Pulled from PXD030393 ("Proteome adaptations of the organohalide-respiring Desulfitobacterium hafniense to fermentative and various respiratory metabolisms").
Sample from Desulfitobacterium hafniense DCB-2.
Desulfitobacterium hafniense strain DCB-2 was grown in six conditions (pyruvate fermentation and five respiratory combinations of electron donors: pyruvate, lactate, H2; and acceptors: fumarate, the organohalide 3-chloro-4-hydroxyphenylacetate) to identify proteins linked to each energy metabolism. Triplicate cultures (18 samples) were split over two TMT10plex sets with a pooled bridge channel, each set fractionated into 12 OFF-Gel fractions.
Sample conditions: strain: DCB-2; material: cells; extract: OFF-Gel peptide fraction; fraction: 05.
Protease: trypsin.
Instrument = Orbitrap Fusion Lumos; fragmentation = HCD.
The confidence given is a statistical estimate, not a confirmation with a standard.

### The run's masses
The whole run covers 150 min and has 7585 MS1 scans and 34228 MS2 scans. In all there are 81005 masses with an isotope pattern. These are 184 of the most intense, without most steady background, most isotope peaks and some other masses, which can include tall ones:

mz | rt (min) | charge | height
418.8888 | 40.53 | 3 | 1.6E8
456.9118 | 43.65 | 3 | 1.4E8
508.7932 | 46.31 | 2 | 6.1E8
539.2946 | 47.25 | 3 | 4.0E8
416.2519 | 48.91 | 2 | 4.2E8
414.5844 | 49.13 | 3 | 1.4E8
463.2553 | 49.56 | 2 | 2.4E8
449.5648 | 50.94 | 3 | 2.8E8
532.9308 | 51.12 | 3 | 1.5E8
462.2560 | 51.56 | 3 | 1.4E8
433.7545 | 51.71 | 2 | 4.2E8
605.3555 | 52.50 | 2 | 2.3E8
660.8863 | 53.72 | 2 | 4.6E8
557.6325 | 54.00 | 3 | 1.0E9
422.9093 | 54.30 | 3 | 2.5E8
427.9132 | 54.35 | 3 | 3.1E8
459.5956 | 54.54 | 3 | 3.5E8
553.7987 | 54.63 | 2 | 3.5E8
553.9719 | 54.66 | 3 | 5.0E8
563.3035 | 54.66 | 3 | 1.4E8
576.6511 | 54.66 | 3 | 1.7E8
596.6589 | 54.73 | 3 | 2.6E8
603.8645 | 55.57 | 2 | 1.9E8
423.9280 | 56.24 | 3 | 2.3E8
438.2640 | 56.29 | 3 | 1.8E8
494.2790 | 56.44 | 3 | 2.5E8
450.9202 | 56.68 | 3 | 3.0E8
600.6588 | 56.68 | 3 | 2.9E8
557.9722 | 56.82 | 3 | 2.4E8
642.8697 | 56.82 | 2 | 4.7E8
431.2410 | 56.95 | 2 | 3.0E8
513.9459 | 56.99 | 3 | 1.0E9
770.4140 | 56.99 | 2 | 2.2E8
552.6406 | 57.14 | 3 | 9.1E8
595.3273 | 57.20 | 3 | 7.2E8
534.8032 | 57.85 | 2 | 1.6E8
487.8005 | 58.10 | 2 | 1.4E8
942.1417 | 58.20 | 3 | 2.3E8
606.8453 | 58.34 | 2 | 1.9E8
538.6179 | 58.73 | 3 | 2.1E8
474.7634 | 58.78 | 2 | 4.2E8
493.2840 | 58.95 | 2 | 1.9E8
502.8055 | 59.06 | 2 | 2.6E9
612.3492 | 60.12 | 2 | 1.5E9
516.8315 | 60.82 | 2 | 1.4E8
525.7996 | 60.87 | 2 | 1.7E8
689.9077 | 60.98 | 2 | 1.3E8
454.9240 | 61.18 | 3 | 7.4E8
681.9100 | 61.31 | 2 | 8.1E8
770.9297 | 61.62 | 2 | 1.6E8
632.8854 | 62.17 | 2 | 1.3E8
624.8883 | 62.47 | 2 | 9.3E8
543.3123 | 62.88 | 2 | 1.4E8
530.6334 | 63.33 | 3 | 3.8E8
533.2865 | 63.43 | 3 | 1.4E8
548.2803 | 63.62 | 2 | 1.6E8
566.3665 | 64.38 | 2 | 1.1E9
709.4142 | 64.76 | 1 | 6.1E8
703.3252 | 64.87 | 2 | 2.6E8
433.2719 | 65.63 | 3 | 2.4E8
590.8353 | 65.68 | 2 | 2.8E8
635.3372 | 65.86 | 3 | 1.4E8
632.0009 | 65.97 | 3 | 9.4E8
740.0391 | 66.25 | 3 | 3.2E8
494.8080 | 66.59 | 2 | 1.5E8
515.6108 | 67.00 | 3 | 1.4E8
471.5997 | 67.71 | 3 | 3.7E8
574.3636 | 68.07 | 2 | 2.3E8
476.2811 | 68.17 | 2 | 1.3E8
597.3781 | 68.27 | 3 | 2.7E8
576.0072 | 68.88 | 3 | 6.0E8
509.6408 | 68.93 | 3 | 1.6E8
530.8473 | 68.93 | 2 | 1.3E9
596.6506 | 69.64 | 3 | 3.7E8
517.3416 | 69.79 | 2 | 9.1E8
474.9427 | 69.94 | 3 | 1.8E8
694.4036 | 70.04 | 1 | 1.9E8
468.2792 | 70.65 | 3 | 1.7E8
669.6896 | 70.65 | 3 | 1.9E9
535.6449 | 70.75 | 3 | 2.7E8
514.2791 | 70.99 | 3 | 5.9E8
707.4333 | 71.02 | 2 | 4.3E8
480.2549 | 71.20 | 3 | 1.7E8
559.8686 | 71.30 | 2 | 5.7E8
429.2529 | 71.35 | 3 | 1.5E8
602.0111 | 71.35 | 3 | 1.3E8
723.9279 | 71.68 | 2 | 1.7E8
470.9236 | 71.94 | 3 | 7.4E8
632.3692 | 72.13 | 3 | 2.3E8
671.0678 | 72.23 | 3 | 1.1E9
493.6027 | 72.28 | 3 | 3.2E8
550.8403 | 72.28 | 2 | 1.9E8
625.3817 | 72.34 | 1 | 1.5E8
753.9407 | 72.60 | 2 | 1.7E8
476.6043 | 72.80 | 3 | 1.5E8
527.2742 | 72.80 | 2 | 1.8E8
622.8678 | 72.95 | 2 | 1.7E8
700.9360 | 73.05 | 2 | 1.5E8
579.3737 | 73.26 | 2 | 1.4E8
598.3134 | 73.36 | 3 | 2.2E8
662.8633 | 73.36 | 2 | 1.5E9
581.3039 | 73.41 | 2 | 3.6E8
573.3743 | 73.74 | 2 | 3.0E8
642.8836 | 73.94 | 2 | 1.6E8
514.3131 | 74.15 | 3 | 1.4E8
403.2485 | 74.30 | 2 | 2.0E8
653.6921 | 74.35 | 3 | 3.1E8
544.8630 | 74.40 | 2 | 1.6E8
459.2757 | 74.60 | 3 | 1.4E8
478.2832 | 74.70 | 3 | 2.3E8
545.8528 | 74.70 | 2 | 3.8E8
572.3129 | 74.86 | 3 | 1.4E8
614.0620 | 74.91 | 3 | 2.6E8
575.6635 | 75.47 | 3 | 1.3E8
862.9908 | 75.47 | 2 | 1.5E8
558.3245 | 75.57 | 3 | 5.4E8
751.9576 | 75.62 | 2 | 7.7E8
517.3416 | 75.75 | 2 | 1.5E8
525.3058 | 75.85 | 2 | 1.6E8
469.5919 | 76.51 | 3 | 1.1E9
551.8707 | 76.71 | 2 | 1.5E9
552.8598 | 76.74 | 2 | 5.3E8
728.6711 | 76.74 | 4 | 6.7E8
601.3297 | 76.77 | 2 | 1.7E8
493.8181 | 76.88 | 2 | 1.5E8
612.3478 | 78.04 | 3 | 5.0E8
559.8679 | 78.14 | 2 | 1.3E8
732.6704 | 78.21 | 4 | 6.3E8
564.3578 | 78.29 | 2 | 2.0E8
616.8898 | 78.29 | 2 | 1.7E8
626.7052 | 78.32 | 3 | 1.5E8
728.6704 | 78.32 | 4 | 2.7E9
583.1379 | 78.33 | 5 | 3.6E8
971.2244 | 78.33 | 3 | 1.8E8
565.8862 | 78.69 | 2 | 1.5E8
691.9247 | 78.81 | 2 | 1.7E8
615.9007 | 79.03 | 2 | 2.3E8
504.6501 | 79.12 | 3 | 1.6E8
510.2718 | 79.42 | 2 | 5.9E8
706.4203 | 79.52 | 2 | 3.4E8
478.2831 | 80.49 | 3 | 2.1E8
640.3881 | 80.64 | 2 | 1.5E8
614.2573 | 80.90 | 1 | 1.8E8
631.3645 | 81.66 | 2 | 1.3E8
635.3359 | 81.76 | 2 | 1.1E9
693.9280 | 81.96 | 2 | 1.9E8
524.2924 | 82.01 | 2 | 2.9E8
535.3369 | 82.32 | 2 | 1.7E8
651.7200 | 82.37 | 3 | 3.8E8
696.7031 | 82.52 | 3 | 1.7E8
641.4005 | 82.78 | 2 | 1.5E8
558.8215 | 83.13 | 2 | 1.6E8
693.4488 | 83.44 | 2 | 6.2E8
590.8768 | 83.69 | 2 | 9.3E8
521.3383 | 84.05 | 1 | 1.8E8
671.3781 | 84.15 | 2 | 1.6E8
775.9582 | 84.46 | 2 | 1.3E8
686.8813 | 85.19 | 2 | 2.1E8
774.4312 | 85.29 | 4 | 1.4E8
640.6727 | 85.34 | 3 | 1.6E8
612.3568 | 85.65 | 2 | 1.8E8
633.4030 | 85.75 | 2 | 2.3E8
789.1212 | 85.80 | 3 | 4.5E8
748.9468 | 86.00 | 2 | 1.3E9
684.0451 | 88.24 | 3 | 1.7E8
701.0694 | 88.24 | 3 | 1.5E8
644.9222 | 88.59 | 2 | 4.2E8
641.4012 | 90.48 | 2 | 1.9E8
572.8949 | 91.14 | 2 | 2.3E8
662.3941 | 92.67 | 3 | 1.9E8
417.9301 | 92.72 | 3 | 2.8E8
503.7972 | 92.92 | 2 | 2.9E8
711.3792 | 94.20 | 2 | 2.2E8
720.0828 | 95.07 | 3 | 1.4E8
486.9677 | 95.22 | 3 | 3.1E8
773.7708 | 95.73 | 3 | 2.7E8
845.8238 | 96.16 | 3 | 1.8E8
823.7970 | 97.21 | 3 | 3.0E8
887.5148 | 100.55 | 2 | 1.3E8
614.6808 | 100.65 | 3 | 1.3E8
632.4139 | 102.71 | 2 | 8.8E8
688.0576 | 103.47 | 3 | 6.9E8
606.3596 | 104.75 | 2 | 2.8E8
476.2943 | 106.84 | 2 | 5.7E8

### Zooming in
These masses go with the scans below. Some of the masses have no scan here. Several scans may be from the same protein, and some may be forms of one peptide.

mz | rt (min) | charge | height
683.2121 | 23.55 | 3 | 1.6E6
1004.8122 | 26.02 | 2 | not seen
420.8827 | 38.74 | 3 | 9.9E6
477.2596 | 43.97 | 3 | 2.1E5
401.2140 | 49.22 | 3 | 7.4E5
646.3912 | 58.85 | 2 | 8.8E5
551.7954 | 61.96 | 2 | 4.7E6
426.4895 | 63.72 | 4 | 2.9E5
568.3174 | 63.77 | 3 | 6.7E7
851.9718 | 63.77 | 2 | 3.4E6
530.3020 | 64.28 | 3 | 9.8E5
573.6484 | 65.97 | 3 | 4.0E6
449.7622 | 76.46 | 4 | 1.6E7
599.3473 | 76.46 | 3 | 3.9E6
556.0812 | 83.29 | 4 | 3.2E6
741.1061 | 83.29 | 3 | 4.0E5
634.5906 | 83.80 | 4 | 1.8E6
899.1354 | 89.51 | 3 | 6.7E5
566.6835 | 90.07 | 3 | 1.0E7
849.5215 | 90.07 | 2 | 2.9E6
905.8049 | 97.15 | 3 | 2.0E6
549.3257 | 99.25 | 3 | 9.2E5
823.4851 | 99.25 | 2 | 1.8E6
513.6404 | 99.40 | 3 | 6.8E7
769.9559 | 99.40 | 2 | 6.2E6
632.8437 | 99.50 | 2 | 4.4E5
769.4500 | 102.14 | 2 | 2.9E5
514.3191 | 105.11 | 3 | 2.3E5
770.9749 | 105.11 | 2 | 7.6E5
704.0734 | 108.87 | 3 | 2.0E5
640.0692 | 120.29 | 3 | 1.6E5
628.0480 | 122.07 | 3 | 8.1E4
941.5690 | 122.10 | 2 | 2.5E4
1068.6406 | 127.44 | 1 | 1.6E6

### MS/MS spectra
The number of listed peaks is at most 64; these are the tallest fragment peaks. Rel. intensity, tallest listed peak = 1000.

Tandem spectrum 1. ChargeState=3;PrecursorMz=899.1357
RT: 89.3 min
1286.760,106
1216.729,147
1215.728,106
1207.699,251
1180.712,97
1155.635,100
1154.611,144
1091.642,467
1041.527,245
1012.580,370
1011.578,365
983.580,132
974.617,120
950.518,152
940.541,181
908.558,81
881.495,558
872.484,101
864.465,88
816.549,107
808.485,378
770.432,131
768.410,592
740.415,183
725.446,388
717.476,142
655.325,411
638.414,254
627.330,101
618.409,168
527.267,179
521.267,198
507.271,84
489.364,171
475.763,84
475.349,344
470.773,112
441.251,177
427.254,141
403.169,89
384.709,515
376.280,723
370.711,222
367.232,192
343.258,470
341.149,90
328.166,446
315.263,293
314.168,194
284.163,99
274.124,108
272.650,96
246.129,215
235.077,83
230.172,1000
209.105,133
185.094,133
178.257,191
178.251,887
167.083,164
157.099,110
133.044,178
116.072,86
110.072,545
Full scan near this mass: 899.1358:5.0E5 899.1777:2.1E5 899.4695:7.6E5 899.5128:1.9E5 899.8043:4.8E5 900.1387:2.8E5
Putative peptide: (+229.16)-HC(+57.02)QLIC(+57.02)IEEGAPSVM(+15.99)SYVK(+229.16)
Confidence: secure, 99%
Peak labels: imm(H) 110.072, imm(C(cam)) 133.044, int PS-CO 157.099, int PS-H2O 167.083, int PS 185.094, tag ion 230.172, int M(+15.99)S 235.077, int IC(+57.02)-CO 246.129, int IC(+57.02) 274.124, int PSV 284.163, b3^2 328.166, b1 367.232, y1 376.280, b4^2 384.709, int C(+57.02)IE 403.169, b5^2 441.251, y2 475.349, b6^2 521.267, b2 527.267, a3 627.330, y3 638.414, b3 655.325, y4 725.446, a4 740.415, b4 768.410, y5-CH4SO 808.485, b5-NH3 864.465, y5 872.484, b5 881.495, b6 1041.527, y8-CH4SO 1091.642, b7 1154.611, y8 1155.635

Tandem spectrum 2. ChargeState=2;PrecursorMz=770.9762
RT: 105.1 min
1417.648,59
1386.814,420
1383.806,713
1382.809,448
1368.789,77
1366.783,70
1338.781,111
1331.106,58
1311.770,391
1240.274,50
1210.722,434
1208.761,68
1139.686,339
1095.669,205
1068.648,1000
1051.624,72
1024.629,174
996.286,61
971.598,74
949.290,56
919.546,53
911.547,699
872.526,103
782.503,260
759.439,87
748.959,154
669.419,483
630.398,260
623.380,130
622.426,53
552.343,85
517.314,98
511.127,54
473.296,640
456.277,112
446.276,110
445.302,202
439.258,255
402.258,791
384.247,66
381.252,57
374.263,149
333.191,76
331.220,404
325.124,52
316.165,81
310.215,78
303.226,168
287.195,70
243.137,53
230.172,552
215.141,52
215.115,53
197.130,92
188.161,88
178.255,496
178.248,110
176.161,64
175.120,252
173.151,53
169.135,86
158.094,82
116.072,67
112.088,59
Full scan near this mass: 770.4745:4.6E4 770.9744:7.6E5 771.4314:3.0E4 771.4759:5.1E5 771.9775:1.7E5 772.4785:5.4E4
Putative peptide: (+229.16)-TAAPVLEIALTGR
Confidence: secure, 99%
Peak labels: imm(R-NH3) 112.088, y1-NH3 158.094, int PV-CO 169.135, y1 175.120, int PV 197.130, y2-NH3 215.115, int LT 215.141, tag ion 230.172, int LE 243.137, a1 303.226, int PVL 310.215, y3-NH3 316.165, b1 331.220, y3 333.191, a2 374.263, int APVL 381.252, b2-H2O 384.247, b2 402.258, int PVLE 439.258, a3 445.302, y4 446.276, b3 473.296, y5 517.314, b4-H2O 552.343, int PVLEIA 623.380, y6 630.398, b5 669.419, y7 759.439, b6 782.503, y8 872.526, b7 911.547, y9 971.598, b8 1024.629, y10-NH3 1051.624, y10 1068.648, b9 1095.669, y11 1139.686, b10 1208.761, y12 1210.722

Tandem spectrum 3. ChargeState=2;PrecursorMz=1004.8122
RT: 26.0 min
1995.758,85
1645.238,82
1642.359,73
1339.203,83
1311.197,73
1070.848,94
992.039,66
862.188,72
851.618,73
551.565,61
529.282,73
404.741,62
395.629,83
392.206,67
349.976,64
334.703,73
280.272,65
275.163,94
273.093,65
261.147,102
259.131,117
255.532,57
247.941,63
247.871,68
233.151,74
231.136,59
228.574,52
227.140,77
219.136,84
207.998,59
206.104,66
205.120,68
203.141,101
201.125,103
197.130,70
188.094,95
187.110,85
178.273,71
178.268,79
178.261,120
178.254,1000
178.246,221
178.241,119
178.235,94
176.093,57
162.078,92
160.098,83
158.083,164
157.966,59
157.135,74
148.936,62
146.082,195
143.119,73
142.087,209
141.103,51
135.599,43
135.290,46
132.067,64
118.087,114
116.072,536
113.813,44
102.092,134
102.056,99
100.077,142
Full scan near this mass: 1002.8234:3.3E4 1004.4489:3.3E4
Putative peptide: unidentified

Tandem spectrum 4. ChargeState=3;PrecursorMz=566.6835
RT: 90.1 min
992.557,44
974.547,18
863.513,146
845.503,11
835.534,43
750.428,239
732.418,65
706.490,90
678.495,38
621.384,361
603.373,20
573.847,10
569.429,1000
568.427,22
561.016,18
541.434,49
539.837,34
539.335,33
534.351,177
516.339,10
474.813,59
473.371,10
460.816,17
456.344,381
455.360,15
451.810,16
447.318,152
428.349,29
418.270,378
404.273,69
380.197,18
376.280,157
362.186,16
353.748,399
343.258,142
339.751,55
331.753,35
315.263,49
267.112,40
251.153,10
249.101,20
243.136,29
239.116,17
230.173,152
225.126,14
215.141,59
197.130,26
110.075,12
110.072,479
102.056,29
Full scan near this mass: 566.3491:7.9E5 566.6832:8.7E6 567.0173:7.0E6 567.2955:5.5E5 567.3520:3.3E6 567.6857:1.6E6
Putative peptide: (+229.16)-IILHELESSAK(+229.16)
Confidence: secure, 99%
Peak labels: imm(E) 102.056, imm(H) 110.072, int EL-CO 215.141, int EL-H2O 225.126, tag ion 230.173, int HE-CO 239.116, int EL 243.136, int HE-H2O 249.101, int LH 251.153, int HE 267.112, a1 315.263, b1 343.258, b4^2 353.748, int LHE-H2O 362.186, y1 376.280, int LHE 380.197, b5^2 418.270, a2 428.349, y2 447.318, b2 456.344, b6^2 474.813, y3-H2O 516.339, y3 534.351, b7^2 539.335, b7^2 isotope 539.837, a3 541.434, b3 569.429, b8-H2O^2 573.847, y4-H2O 603.373, y4 621.384, a4 678.495, b4 706.490, y5-H2O 732.418, y5 750.428, b5 835.534, y6-H2O 845.503, y6 863.513, y7-H2O 974.547, y7 992.557

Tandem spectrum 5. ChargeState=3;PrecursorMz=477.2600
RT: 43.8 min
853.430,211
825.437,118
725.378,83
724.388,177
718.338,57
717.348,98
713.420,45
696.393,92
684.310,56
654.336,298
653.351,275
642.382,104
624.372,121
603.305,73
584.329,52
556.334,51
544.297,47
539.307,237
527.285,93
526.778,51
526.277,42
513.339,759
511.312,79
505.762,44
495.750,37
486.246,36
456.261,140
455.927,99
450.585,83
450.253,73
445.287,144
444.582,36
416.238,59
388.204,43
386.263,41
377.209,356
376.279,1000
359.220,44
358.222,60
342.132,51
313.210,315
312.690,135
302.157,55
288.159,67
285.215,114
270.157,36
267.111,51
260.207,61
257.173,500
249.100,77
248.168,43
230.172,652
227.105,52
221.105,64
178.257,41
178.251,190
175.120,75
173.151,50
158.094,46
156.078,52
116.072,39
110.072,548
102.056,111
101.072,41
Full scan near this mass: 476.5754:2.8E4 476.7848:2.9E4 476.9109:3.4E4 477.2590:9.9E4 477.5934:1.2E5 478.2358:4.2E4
Putative peptide: (+229.16)-M(+15.99)PENAQ(+0.98)HK(+229.16)
Confidence: secure, 99%
Peak labels: imm(E) 102.056, imm(H) 110.072, int PE 227.105, tag ion 230.172, y2^2 257.173, int Q(+0.98)H 267.111, y1 376.279, b1 377.209, precursor-CH4SO^3 455.927, precursor-CH4SO^3 isotope 456.261, y2 513.339, y7^2 527.285, b3-CH4SO 539.307, b3 603.305, y3-H2O 624.372, y3 642.382, b4-CH4SO 653.351, y4-NH3 696.393, y4 713.420, b4 717.348, b5-CH4SO 724.388, b6-CH4SO 853.430

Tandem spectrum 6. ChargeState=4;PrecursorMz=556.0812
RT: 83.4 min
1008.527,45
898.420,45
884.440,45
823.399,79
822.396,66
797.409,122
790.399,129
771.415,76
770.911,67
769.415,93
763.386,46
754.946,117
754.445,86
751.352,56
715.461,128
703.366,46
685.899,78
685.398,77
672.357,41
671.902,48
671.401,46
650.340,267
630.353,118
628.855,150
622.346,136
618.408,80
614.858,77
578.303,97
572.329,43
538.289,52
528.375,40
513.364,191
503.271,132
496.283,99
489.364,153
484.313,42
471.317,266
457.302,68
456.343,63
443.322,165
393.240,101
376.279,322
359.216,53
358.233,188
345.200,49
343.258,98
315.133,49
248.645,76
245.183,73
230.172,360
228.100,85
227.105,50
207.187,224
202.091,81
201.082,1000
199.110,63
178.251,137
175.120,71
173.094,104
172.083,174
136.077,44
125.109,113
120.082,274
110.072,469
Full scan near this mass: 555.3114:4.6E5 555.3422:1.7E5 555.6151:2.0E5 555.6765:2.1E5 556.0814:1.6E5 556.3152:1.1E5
Putative peptide: (+229.16)-TYK(+229.16)EEFLHPELK(+229.16)
Confidence: secure, 99%
Peak labels: imm(H) 110.072, imm(F) 120.082, imm(Y) 136.077, tag ion 230.172, y2^2 245.183, y4^2 358.233, y1 376.279, y2 489.364, y3 618.408, b6^2 628.855, b7^2 685.398, b7^2 isotope 685.899, y4 715.461

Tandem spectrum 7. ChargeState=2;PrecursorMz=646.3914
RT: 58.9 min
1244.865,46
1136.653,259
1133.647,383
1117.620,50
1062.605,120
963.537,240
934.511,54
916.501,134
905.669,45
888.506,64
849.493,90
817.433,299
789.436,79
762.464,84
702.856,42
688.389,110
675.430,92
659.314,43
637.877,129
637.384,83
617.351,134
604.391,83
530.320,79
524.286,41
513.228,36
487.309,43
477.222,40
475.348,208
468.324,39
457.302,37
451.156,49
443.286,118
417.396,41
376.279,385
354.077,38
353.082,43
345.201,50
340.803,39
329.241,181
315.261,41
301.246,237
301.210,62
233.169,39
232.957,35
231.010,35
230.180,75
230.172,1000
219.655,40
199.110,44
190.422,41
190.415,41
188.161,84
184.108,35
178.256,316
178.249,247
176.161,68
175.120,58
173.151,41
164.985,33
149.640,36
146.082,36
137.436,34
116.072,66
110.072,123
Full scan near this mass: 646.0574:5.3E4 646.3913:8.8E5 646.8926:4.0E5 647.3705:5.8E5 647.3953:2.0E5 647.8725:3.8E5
Putative peptide: (+229.16)-VNSSAEVK(+229.16)
Confidence: secure, 99%
Peak labels: tag ion 230.172, a1 301.246, b1 329.241, y1 376.279, b2 443.286, y2 475.348, b3 530.320, y3 604.391, b4 617.351, precursor-H2O^2 637.384, precursor-NH3^2 637.877, y4 675.430, b5 688.389, y5 762.464, a6 789.436, b6 817.433, y6 849.493, a7 888.506, b7 916.501, y7 963.537

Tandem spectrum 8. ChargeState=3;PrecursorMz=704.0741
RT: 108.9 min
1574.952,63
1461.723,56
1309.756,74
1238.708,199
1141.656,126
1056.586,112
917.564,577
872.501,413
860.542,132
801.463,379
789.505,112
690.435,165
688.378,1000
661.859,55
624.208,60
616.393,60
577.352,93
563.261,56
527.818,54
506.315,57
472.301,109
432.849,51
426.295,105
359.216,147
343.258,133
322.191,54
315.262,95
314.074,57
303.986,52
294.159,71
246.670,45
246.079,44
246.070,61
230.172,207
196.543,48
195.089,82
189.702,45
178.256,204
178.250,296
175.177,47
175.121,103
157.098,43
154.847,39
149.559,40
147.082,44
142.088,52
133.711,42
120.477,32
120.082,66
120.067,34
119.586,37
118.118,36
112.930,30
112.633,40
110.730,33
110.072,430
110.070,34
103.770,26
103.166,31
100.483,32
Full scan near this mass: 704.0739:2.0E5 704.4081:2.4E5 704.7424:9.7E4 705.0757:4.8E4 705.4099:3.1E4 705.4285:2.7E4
Putative peptide: (+229.16)-EITDIAPSHGAVLAALFR
Confidence: secure, 99%
Peak labels: imm(H) 110.072, imm(F) 120.082, y1 175.121, int HG 195.089, tag ion 230.172, y2 322.191, b1 359.216, b2 472.301, y4 506.315, y10^2 527.818, y5 577.352, b4 688.378, y6 690.435, y7 789.505, b5 801.463, y8 860.542, b6 872.501, y9 917.564, b8 1056.586, y11 1141.656, y12 1238.708, y13 1309.756

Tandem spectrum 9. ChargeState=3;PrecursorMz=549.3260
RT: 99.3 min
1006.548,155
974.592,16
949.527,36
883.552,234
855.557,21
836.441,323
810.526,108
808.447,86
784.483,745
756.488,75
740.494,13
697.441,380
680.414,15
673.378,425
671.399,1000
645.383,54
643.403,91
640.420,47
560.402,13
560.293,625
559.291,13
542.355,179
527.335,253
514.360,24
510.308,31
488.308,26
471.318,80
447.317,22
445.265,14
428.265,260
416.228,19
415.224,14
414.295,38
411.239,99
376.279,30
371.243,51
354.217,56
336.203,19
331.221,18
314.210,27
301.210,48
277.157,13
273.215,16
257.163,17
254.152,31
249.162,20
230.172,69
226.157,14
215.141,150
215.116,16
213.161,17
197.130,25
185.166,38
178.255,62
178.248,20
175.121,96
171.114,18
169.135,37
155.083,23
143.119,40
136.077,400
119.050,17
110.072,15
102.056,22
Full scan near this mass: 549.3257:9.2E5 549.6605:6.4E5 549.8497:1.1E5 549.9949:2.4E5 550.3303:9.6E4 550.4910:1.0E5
Putative peptide: (+229.16)-TGGDIYLGIVGPVR
Confidence: secure, 99%
Peak labels: imm(Y) 136.077, int LG-CO 143.119, int GP 155.083, int PV-CO 169.135, int LG 171.114, y1 175.121, int IV-CO 185.166, int PV 197.130, int IV 213.161, tag ion 230.172, int IY-CO 249.162, int VGP 254.152, y2-NH3 257.163, int IY 277.157, b1 331.221, y3-NH3 354.217, y3 371.243, y4-NH3 411.239, y4 428.265, b3 445.265, y5-NH3 510.308, y5 527.335, b4 560.293, y6 640.420, a5 645.383, b5 673.378, y7-NH3 680.414, y7 697.441, a6 808.447, y8 810.526, b6 836.441, b7 949.527, b8 1006.548

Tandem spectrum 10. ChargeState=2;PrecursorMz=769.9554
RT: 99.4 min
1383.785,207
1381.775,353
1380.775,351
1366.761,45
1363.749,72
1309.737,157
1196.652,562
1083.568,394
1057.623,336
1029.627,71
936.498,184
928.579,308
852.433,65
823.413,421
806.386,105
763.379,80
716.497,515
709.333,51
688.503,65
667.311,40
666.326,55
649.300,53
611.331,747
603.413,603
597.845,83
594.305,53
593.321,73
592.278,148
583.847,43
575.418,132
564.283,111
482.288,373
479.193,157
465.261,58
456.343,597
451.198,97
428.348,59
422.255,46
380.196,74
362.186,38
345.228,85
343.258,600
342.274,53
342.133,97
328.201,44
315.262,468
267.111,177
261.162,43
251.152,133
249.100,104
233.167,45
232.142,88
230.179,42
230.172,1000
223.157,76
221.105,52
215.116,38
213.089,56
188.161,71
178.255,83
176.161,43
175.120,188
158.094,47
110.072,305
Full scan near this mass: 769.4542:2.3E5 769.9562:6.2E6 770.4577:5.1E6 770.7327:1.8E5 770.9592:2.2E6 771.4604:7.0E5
Putative peptide: (+229.16)-ILFLPDEHLGR
Confidence: secure, 99%
Peak labels: imm(H) 110.072, y1-NH3 158.094, y1 175.120, int PD 213.089, y2-NH3 215.116, int HL-CO 223.157, tag ion 230.172, y2 232.142, int LF-CO 233.167, int EH-H2O 249.100, int HL 251.152, int LF 261.162, int EH 267.111, a1 315.262, y3-NH3 328.201, int PDE 342.133, b1 343.258, y3 345.228, int EHL-H2O 362.186, int EHL 380.196, a2 428.348, b2 456.343, y4-NH3 465.261, int PDEH 479.193, y4 482.288, a3 575.418, int PDEHL 592.278, y5-H2O 593.321, y5-NH3 594.305, b8^2 597.845, b3 603.413, y5 611.331, int PDEHLG 649.300, a4 688.503, y6-NH3 709.333, b4 716.497, y7-NH3 806.386, y7 823.413, b6 928.579, y8 936.498, a7 1029.627, b7 1057.623, y9 1083.568, y10 1196.652

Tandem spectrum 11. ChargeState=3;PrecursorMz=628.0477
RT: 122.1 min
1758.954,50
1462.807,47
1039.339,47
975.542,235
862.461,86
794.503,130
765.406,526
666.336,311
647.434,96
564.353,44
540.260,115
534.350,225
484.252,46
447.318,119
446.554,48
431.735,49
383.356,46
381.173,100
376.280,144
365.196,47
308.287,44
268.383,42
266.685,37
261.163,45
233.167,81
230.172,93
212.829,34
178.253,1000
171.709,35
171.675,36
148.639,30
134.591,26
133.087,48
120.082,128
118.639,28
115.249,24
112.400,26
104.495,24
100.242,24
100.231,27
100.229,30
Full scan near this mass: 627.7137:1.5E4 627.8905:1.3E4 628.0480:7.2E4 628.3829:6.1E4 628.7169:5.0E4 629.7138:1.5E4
Putative peptide: (+229.16)-SFSDVPIIFLSAK(+229.16)
Confidence: secure, 99%
Peak labels: imm(F) 120.082, tag ion 230.172, int IF-CO 233.167, int IF 261.163, y1 376.280, y2 447.318, y3 534.350, y4 647.434, b4 666.336, b5 765.406, y5 794.503, b6 862.461, b7 975.542

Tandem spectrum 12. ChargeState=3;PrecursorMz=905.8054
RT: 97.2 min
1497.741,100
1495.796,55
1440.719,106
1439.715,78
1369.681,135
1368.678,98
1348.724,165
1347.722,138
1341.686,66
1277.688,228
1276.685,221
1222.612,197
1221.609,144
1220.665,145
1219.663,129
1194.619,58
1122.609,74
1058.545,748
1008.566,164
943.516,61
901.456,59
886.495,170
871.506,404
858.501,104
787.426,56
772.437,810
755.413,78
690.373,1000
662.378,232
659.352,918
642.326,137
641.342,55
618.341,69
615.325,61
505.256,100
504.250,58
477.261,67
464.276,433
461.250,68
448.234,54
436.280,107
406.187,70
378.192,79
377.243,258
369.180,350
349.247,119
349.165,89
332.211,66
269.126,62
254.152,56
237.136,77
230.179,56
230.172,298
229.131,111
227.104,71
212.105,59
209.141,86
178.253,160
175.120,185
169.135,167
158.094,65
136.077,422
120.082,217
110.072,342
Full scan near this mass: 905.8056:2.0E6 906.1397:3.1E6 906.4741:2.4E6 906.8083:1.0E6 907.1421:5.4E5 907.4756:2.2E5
Putative peptide: (+229.16)-FSPEPVGDYFAGPNHVLPTGGTAR
Confidence: secure, 99%
Peak labels: imm(H) 110.072, imm(F) 120.082, imm(Y) 136.077, y1-NH3 158.094, y1 175.120, int HV-CO 209.141, int PN 212.105, int PE 227.104, y2-NH3 229.131, tag ion 230.172, int HV 237.136, int PVG 254.152, int GPN 269.126, int PNH 349.165, a1 349.247, int PVGD 369.180, b1 377.243, int GPNH 406.187, a2 436.280, int PNHV 448.234, y5 461.250, b2 464.276, y7-H2O 641.342, y7-NH3 642.326, y7 659.352, a4 662.378, b4 690.373, y8-NH3 755.413, y8 772.437, b5 787.426, a6 858.501, y9 871.506, b6 886.495, b7 943.516, y10 1008.566, b8 1058.545, y11 1122.609, y12 1219.663, y12 isotope 1220.665, b9 1221.609, b9 isotope 1222.612, y13 1276.685, y13 isotope 1277.688, y14 1347.722, y14 isotope 1348.724, b10 1368.678, b10 isotope 1369.681, b11 1439.715, b11 isotope 1440.719

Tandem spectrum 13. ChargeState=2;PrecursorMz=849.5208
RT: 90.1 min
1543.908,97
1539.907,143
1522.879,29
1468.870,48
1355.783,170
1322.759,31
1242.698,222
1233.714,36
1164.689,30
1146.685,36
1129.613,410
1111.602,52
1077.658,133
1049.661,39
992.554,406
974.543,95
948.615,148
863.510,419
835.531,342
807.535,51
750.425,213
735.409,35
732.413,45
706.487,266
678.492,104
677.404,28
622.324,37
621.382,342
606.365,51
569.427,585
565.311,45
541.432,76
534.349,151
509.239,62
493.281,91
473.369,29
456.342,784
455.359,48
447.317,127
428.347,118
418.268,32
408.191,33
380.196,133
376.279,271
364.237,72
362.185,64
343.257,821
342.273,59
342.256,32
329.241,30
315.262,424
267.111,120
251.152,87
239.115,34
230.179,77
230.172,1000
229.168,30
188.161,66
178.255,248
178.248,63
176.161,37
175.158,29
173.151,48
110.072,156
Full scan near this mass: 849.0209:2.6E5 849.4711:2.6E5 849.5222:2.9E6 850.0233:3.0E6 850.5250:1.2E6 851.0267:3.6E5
The same neutral mass as scan 4, at another charge and at about the same time. Shared peaks include scan 4's b5^2, y1, y2, y3, y4, y5, y6 and y7.
Putative peptide: (+229.16)-IILHELESSAK(+229.16)
Confidence: secure, 99%
Peak labels: imm(H) 110.072, tag ion 230.172, int HE-CO 239.115, int LH 251.152, int HE 267.111, a1 315.262, b1 343.257, int LHE-H2O 362.185, int ILH 364.237, y1 376.279, int LHE 380.196, b5^2 418.268, a2 428.347, y2 447.317, b2 456.342, int ILHE 493.281, int HELE 509.239, y3 534.349, a3 541.432, y8^2 565.311, b3 569.427, y4 621.382, a4 678.492, b4 706.487, y5-H2O 732.413, y5 750.425, a5 807.535, b5 835.531, y6 863.510, b6 948.615, y7-H2O 974.543, y7 992.554, a7 1049.661, b7 1077.658, y8-H2O 1111.602, y8 1129.613, b8-H2O 1146.685, b8 1164.689, b9-H2O 1233.714, y9 1242.698, b10 1322.759, y10 1355.783

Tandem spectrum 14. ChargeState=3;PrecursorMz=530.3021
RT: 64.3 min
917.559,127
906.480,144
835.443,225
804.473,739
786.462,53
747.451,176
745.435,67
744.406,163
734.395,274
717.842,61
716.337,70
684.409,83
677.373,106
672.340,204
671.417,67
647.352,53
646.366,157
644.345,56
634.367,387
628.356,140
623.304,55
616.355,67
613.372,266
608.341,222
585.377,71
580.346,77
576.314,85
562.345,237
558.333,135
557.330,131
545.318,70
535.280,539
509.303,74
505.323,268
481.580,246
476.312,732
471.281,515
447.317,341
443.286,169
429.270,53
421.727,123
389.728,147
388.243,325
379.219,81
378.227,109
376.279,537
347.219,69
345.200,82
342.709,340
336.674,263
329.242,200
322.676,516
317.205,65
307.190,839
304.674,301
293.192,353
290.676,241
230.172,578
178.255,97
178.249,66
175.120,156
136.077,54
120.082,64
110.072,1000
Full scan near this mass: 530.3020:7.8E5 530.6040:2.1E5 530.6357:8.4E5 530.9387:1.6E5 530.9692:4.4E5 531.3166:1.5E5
Putative peptide: (+229.16)-SAM(+15.99)HLGLEEK(+229.16)
Confidence: secure, 99%
Peak labels: imm(H) 110.072, tag ion 230.172, b1 317.205, b4^2 336.674, y1 376.279, b2 388.243, b6^2 421.727, b3-CH4SO 471.281, y2 505.323, b3 535.280, b4-CH4SO 608.341, y3-H2O 616.355, y3 634.367, a4 644.345, b4 672.340, y4 747.451, y5-H2O 786.462, y5 804.473, y6 917.559

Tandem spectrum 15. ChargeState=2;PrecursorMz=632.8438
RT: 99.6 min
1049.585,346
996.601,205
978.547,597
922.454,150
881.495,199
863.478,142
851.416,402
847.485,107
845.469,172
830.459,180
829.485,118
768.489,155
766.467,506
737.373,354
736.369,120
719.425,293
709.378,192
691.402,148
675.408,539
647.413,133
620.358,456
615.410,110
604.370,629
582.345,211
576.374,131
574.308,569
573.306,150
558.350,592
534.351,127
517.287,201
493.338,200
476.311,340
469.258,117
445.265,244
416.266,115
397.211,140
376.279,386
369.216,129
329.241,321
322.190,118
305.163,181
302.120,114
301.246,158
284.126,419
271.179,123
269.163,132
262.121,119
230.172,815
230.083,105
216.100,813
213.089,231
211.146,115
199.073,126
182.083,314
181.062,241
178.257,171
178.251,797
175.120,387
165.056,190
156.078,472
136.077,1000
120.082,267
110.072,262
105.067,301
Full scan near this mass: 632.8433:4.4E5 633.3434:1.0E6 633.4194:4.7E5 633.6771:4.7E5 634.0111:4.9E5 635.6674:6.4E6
Putative peptide: SQAPDAILFFR
Confidence: secure, 99%
Peak labels: imm(F) 120.082, y1 175.120, b2-NH3 199.073, b2 216.100, int APD 284.126, y2-NH3 305.163, y2 322.190, int PDAI 397.211, y3 469.258, y4 582.345, y6 766.467, y7-H2O 863.478, y7 881.495, y8 978.547, y9 1049.585

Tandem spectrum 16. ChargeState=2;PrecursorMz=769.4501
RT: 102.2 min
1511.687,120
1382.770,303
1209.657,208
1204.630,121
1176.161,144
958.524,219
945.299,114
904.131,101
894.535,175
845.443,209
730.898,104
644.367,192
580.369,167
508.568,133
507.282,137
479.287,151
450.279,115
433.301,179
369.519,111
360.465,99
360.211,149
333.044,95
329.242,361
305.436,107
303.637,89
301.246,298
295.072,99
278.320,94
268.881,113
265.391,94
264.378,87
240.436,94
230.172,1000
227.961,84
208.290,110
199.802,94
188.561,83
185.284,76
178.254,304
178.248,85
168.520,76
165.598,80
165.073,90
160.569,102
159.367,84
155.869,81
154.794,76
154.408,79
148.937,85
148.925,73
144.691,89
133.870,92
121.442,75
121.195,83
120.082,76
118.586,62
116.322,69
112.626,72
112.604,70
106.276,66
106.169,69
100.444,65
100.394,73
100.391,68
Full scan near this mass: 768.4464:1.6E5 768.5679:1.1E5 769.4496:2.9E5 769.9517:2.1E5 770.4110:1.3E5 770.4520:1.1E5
Putative peptide: (+229.16)-VWESNIFGK(+229.16)
Confidence: secure, 98%
Peak labels: imm(F) 120.082, tag ion 230.172, a1 301.246, b1 329.242, y2 433.301, y3 580.369, b3 644.367, b5 845.443, y6 894.535, b6 958.524, y8 1209.657

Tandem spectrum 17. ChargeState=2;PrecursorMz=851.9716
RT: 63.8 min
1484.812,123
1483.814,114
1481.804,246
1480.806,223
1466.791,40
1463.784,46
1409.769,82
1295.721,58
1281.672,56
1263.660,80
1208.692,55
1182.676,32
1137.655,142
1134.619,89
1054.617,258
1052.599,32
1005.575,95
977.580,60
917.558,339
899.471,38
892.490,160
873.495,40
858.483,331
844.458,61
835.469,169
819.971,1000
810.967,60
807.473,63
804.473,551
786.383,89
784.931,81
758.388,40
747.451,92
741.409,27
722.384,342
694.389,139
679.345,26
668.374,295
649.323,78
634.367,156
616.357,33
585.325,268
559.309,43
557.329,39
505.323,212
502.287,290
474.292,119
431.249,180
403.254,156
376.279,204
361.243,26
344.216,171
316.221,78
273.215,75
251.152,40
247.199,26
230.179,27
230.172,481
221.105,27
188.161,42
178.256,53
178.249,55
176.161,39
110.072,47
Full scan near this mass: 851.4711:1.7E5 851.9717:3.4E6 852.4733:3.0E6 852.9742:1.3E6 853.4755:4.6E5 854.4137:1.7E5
Against scan 14, this peptide measures about 114.04 Da heavier. The peaks in common include scan 14's y1, y2, y3, y4, y5 and y6. Shifted by that mass: scan 14's b1 to 431.249 (b2 here), b2 to 502.287 (b3 here), b3 to 649.323 (b4 here), b4 to 786.383 (b5 here).
Putative peptide: (+229.16)-NSAM(+15.99)HLGLEEK(+229.16)
Confidence: secure, 99%
Peak labels: imm(H) 110.072, tag ion 230.172, a1 316.221, b1 344.216, y1 376.279, a2 403.254, b2 431.249, a3 474.292, b3 502.287, y2 505.323, b4-CH4SO 585.325, y3-H2O 616.357, y3 634.367, b4 649.323, b5-CH4SO 722.384, y4 747.451, a5 758.388, b5 786.383, y5 804.473, precursor-CH4SO^2 819.971, b6-CH4SO 835.469, b7-CH4SO 892.490, b6 899.471, y6 917.558, b8-CH4SO 1005.575, y7 1054.617, b9-CH4SO 1134.619, y8-CH4SO 1137.655, y9-CH4SO 1208.692, b10-CH4SO 1263.660, y10-CH4SO 1295.721

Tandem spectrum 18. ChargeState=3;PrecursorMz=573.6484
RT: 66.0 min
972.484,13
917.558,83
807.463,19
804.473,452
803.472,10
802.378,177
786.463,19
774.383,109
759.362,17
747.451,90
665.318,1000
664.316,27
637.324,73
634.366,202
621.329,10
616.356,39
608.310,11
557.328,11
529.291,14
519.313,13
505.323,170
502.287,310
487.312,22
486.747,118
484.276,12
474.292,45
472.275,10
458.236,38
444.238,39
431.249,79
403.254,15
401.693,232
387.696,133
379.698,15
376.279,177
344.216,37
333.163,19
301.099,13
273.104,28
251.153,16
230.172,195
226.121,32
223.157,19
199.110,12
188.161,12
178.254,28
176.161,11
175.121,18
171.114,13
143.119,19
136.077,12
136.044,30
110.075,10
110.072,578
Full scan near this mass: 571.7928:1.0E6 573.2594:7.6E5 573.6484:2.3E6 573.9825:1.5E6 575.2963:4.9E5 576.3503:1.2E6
Against scan 17, this peptide measures about 15.99 Da heavier. The peaks in common include that scan's b2, b3, y1, y2, y3, y4, y5 and y6. Shifted by that mass: scan 17's b4 to 665.318, b5 to 802.378.
Putative peptide: (+229.16)-NSAM(+31.99)HLGLEEK(+229.16)
Confidence: probable, 90%
Peak labels: imm(H) 110.072, int LG-CO 143.119, int LG 171.114, int HL-CO 223.157, tag ion 230.172, int HL 251.153, int M(+31.99)H-CO 273.104, int M(+31.99)H 301.099, b1 344.216, y1 376.279, b5^2 401.693, a2 403.254, b2 431.249, b6^2 458.236, a3 474.292, b3-H2O 484.276, b7^2 486.747, y2-H2O 487.312, b3 502.287, y2 505.323, y3-H2O 616.356, y3 634.366, a4 637.324, b4 665.318, y4 747.451, a5 774.383, y5-H2O 786.463, b5 802.378, y5 804.473, y6 917.558, b7 972.484

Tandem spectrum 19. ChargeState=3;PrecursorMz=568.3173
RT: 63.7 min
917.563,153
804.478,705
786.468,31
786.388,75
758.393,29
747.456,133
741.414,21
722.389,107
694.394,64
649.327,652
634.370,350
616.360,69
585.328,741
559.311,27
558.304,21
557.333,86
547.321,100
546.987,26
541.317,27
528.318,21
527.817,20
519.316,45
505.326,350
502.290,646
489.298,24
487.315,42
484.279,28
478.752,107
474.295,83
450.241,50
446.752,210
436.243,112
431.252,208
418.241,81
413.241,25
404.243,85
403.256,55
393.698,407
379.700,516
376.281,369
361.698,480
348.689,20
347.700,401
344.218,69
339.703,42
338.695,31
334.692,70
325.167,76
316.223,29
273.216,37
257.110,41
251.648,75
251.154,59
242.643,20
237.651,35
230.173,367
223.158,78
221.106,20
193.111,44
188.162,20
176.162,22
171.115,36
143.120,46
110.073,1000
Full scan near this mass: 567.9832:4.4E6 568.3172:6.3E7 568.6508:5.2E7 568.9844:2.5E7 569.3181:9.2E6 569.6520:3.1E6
The same neutral mass as scan 17, at another charge and at about the same time. The peaks in common include that scan's b4, b5, y1, y2, y3, y4, y5 and y6.
Putative peptide: (+229.16)-NSAM(+15.99)HLGLEEK(+229.16)
Confidence: secure, 99%
Peak labels: imm(H) 110.073, int LG-CO 143.120, int LG 171.115, int HL-CO 223.158, tag ion 230.173, int HL 251.154, a1 316.223, b1 344.218, y1 376.281, b5^2 393.698, a2 403.256, b2-H2O 413.241, b2 431.252, b6^2 450.241, a3 474.295, b7^2 478.752, b3-H2O 484.279, y2-H2O 487.315, b3 502.290, y2 505.326, y7^2 527.817, y7^2 isotope 528.318, precursor-CH4SO^3 546.987, b4-CH4SO 585.328, y3-H2O 616.360, y3 634.370, b4 649.327, b5-CH4SO 722.389, y4 747.456, a5 758.393, b5 786.388, y5-H2O 786.468, y5 804.478, y6 917.563

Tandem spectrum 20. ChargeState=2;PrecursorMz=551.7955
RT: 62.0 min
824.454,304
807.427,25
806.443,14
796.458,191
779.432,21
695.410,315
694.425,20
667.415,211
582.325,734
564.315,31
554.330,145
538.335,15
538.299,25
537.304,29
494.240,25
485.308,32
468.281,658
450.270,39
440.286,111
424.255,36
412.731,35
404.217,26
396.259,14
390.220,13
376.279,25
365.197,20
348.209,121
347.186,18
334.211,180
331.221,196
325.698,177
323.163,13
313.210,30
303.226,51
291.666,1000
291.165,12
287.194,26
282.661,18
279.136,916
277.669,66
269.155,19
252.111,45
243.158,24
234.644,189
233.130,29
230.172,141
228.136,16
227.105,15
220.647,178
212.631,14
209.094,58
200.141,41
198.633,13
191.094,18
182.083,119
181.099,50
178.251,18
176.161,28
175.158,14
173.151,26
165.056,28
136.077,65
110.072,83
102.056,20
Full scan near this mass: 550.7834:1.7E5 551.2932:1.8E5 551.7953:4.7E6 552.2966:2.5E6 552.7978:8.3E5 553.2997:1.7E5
Putative peptide: (+229.16)-THNLEPY
Confidence: secure, 99%
Peak labels: imm(E) 102.056, imm(H) 110.072, imm(Y) 136.077, y1 182.083, int NL-CO 200.141, int EP-H2O 209.094, int EP 227.105, int NL 228.136, tag ion 230.172, int HN 252.111, y2 279.136, a1 303.226, b1 331.221, b4^2 348.209, int HNL 365.197, b5-NH3^2 404.217, b5^2 412.731, a2 440.286, b2-H2O 450.270, b2 468.281, int HNLE 494.240, a3 554.330, b3-H2O 564.315, b3 582.325, a4 667.415, b4 695.410, a5 796.458, b5-H2O 806.443, b5-NH3 807.427, b5 824.454

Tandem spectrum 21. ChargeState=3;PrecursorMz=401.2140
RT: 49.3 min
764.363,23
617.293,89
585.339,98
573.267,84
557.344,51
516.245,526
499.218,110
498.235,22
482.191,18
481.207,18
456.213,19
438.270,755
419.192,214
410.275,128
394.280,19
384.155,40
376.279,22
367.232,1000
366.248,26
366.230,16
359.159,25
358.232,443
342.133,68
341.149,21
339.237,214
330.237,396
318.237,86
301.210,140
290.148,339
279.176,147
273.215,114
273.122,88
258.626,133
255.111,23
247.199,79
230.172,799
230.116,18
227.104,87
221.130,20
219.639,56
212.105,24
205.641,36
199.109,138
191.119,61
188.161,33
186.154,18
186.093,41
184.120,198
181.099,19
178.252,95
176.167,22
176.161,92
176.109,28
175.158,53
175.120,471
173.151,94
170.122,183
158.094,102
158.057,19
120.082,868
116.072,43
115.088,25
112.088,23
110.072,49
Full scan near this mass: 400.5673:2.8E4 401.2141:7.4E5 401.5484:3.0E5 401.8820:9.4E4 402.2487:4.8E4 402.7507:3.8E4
Putative peptide: (+229.16)-HAFTPEDR
Confidence: secure, 99%
Peak labels: imm(H) 110.072, imm(R-NH3) 112.088, imm(F) 120.082, y1-NH3 158.094, y1 175.120, int TP-H2O 181.099, b1^2 184.120, int TP 199.109, b2^2 219.639, int PE 227.104, tag ion 230.172, y4^2 258.626, y2-NH3 273.122, y2 290.148, a1 339.237, int PED 342.133, b1 367.232, a2 410.275, y3 419.192, b2 438.270, y4-H2O 498.235, y4-NH3 499.218, y4 516.245, a3 557.344, b3 585.339, y5 617.293, y6 764.363

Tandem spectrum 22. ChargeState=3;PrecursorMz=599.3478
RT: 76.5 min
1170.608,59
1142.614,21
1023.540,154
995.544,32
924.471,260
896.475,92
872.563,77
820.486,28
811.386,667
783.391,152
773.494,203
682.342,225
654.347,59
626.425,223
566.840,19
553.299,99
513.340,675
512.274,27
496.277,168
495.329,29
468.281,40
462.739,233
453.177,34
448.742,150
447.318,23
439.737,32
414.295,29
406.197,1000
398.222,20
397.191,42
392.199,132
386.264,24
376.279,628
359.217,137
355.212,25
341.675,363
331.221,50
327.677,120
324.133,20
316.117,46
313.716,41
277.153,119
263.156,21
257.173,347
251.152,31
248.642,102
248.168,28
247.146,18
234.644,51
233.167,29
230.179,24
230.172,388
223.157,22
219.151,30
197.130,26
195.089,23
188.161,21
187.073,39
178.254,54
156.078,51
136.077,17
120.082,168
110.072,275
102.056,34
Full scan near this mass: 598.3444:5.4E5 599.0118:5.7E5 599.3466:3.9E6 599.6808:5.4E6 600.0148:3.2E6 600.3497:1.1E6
Putative peptide: (+229.16)-EHGEEIVFLHK(+229.16)
Confidence: secure, 99%
Peak labels: imm(E) 102.056, imm(H) 110.072, imm(F) 120.082, int GE 187.073, int HG 195.089, int VF-CO 219.151, int LH-CO 223.157, tag ion 230.172, int VF 247.146, b2^2 248.642, int LH 251.152, y2^2 257.173, b3^2 277.153, y3^2 313.716, int GEE 316.117, int HGE 324.133, a1 331.221, b4^2 341.675, b1 359.217, y1 376.279, b5-H2O^2 397.191, int FLH 398.222, b5^2 406.197, int HGEE 453.177, b6^2 462.739, a2 468.281, y2-H2O 495.329, b2 496.277, b7^2 512.274, y2 513.340, b3 553.299, y3 626.425, a4 654.347, b4 682.342, y4 773.494, a5 783.391, b5 811.386, y5 872.563, a6 896.475, b6 924.471, a7 995.544, b7 1023.540, a8 1142.614, b8 1170.608

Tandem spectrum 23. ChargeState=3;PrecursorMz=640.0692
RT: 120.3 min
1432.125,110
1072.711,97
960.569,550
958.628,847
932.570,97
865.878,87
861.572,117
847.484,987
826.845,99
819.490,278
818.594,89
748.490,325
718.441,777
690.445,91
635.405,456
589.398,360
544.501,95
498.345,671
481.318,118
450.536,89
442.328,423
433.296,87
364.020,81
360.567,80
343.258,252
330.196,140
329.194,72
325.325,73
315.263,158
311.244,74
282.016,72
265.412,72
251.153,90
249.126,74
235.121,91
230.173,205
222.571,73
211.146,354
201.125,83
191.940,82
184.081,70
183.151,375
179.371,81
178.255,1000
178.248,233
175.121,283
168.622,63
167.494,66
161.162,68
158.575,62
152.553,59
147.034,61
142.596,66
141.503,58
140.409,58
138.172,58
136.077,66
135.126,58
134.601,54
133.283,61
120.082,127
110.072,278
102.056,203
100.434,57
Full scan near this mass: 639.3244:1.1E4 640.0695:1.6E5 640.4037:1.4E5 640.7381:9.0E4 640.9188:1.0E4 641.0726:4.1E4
Putative peptide: (+229.16)-IVFEELPILHPIIR
Confidence: secure, 99%
Peak labels: imm(E) 102.056, imm(H) 110.072, imm(F) 120.082, y1 175.121, int LP-CO 183.151, int LP 211.146, tag ion 230.173, int HP 235.121, int LH 251.153, a1 315.263, b1 343.258, b2 442.328, y4-NH3 481.318, y4 498.345, b3 589.398, y5 635.405, a4 690.445, b4 718.441, y6 748.490, a5 819.490, b5 847.484, y7 861.572, a6 932.570, y8 958.628, b6 960.569

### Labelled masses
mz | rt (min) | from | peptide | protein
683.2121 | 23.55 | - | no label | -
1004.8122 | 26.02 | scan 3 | no label | -
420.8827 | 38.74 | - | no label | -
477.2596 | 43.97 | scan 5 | (+229.16)-M(+15.99)PENAQ(+0.98)HK(+229.16) | Stage IV sporulation protein A (B8G2P6)
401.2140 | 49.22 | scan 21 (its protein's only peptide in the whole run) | (+229.16)-HAFTPEDR | Amidase, hydantoinase/carbamoylase family (B8G122) (rests on one peptide)
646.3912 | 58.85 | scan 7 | (+229.16)-VNSSAEVK(+229.16) | nadA
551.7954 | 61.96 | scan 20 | (+229.16)-THNLEPY | KRT1 of Homo sapiens (or a close relative), a contaminant
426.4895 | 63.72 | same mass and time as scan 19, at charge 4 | (+229.16)-NSAM(+15.99)HLGLEEK(+229.16) | nadA
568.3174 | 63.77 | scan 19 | (+229.16)-NSAM(+15.99)HLGLEEK(+229.16) | nadA
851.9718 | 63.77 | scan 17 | (+229.16)-NSAM(+15.99)HLGLEEK(+229.16) | nadA
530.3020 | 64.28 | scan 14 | (+229.16)-SAM(+15.99)HLGLEEK(+229.16) | nadA
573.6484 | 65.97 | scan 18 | (+229.16)-NSAM(+31.99)HLGLEEK(+229.16) | nadA
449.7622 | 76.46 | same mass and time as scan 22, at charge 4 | (+229.16)-EHGEEIVFLHK(+229.16) | mutS
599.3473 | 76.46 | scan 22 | (+229.16)-EHGEEIVFLHK(+229.16) | mutS
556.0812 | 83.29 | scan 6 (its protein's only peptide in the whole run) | (+229.16)-TYK(+229.16)EEFLHPELK(+229.16) | Nitroreductase (B8FVA8) (rests on one peptide)
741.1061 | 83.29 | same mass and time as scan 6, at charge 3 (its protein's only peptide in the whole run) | (+229.16)-TYK(+229.16)EEFLHPELK(+229.16) | Nitroreductase (B8FVA8) (rests on one peptide)
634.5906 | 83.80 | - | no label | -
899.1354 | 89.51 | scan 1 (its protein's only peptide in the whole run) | (+229.16)-HC(+57.02)QLIC(+57.02)IEEGAPSVM(+15.99)SYVK(+229.16) | Thiamine-binding protein domain-containing protein (B8FX53) (rests on one peptide)
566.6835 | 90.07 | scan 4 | (+229.16)-IILHELESSAK(+229.16) | mutS
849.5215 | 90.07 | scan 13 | (+229.16)-IILHELESSAK(+229.16) | mutS
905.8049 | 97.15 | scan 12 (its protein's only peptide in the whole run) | (+229.16)-FSPEPVGDYFAGPNHVLPTGGTAR | hisD (rests on one peptide)
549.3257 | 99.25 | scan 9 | (+229.16)-TGGDIYLGIVGPVR | Stage IV sporulation protein A (B8G2P6)
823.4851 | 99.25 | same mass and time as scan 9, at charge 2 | (+229.16)-TGGDIYLGIVGPVR | Stage IV sporulation protein A (B8G2P6)
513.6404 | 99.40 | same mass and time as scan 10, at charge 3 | (+229.16)-ILFLPDEHLGR | nadA
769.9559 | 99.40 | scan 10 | (+229.16)-ILFLPDEHLGR | nadA
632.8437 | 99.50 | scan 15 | SQAPDAILFFR | mutS
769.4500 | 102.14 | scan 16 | (+229.16)-VWESNIFGK(+229.16) | Stage IV sporulation protein A (B8G2P6)
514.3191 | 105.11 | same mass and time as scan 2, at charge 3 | (+229.16)-TAAPVLEIALTGR | a variant or close relative of mutS
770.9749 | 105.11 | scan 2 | (+229.16)-TAAPVLEIALTGR | a variant or close relative of mutS
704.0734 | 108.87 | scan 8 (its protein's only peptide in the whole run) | (+229.16)-EITDIAPSHGAVLAALFR | Transcriptional regulator, MarR family (B8FPX9) (rests on one peptide)
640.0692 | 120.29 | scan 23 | (+229.16)-IVFEELPILHPIIR | TIGR02677 family protein (B8FRF5)
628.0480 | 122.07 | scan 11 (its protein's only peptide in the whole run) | (+229.16)-SFSDVPIIFLSAK(+229.16) | Stage 0 sporulation protein A homolog (B8G0T6) (rests on one peptide)
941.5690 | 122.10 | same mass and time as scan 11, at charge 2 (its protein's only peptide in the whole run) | (+229.16)-SFSDVPIIFLSAK(+229.16) | Stage 0 sporulation protein A homolog (B8G0T6) (rests on one peptide)
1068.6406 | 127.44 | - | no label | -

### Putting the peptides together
- Scans 2, 4, 13, 15 and 22: 4 peptides of DNA mismatch repair protein MutS (mutS, Q24X61) or of its close relatives.
- Scans 5, 9 and 16: 3 peptides of Stage IV sporulation protein A (Dhaf_3378, B8G2P6). These scans cover residues 14-27, 441-449 and 466-473 of its 494 residues.
- Scans 7, 10, 14, 17, 18 and 19: 4 peptides of Quinolinate synthase (nadA, B8FY93). These scans cover residues 135-142 and 172-193 of its 360 residues.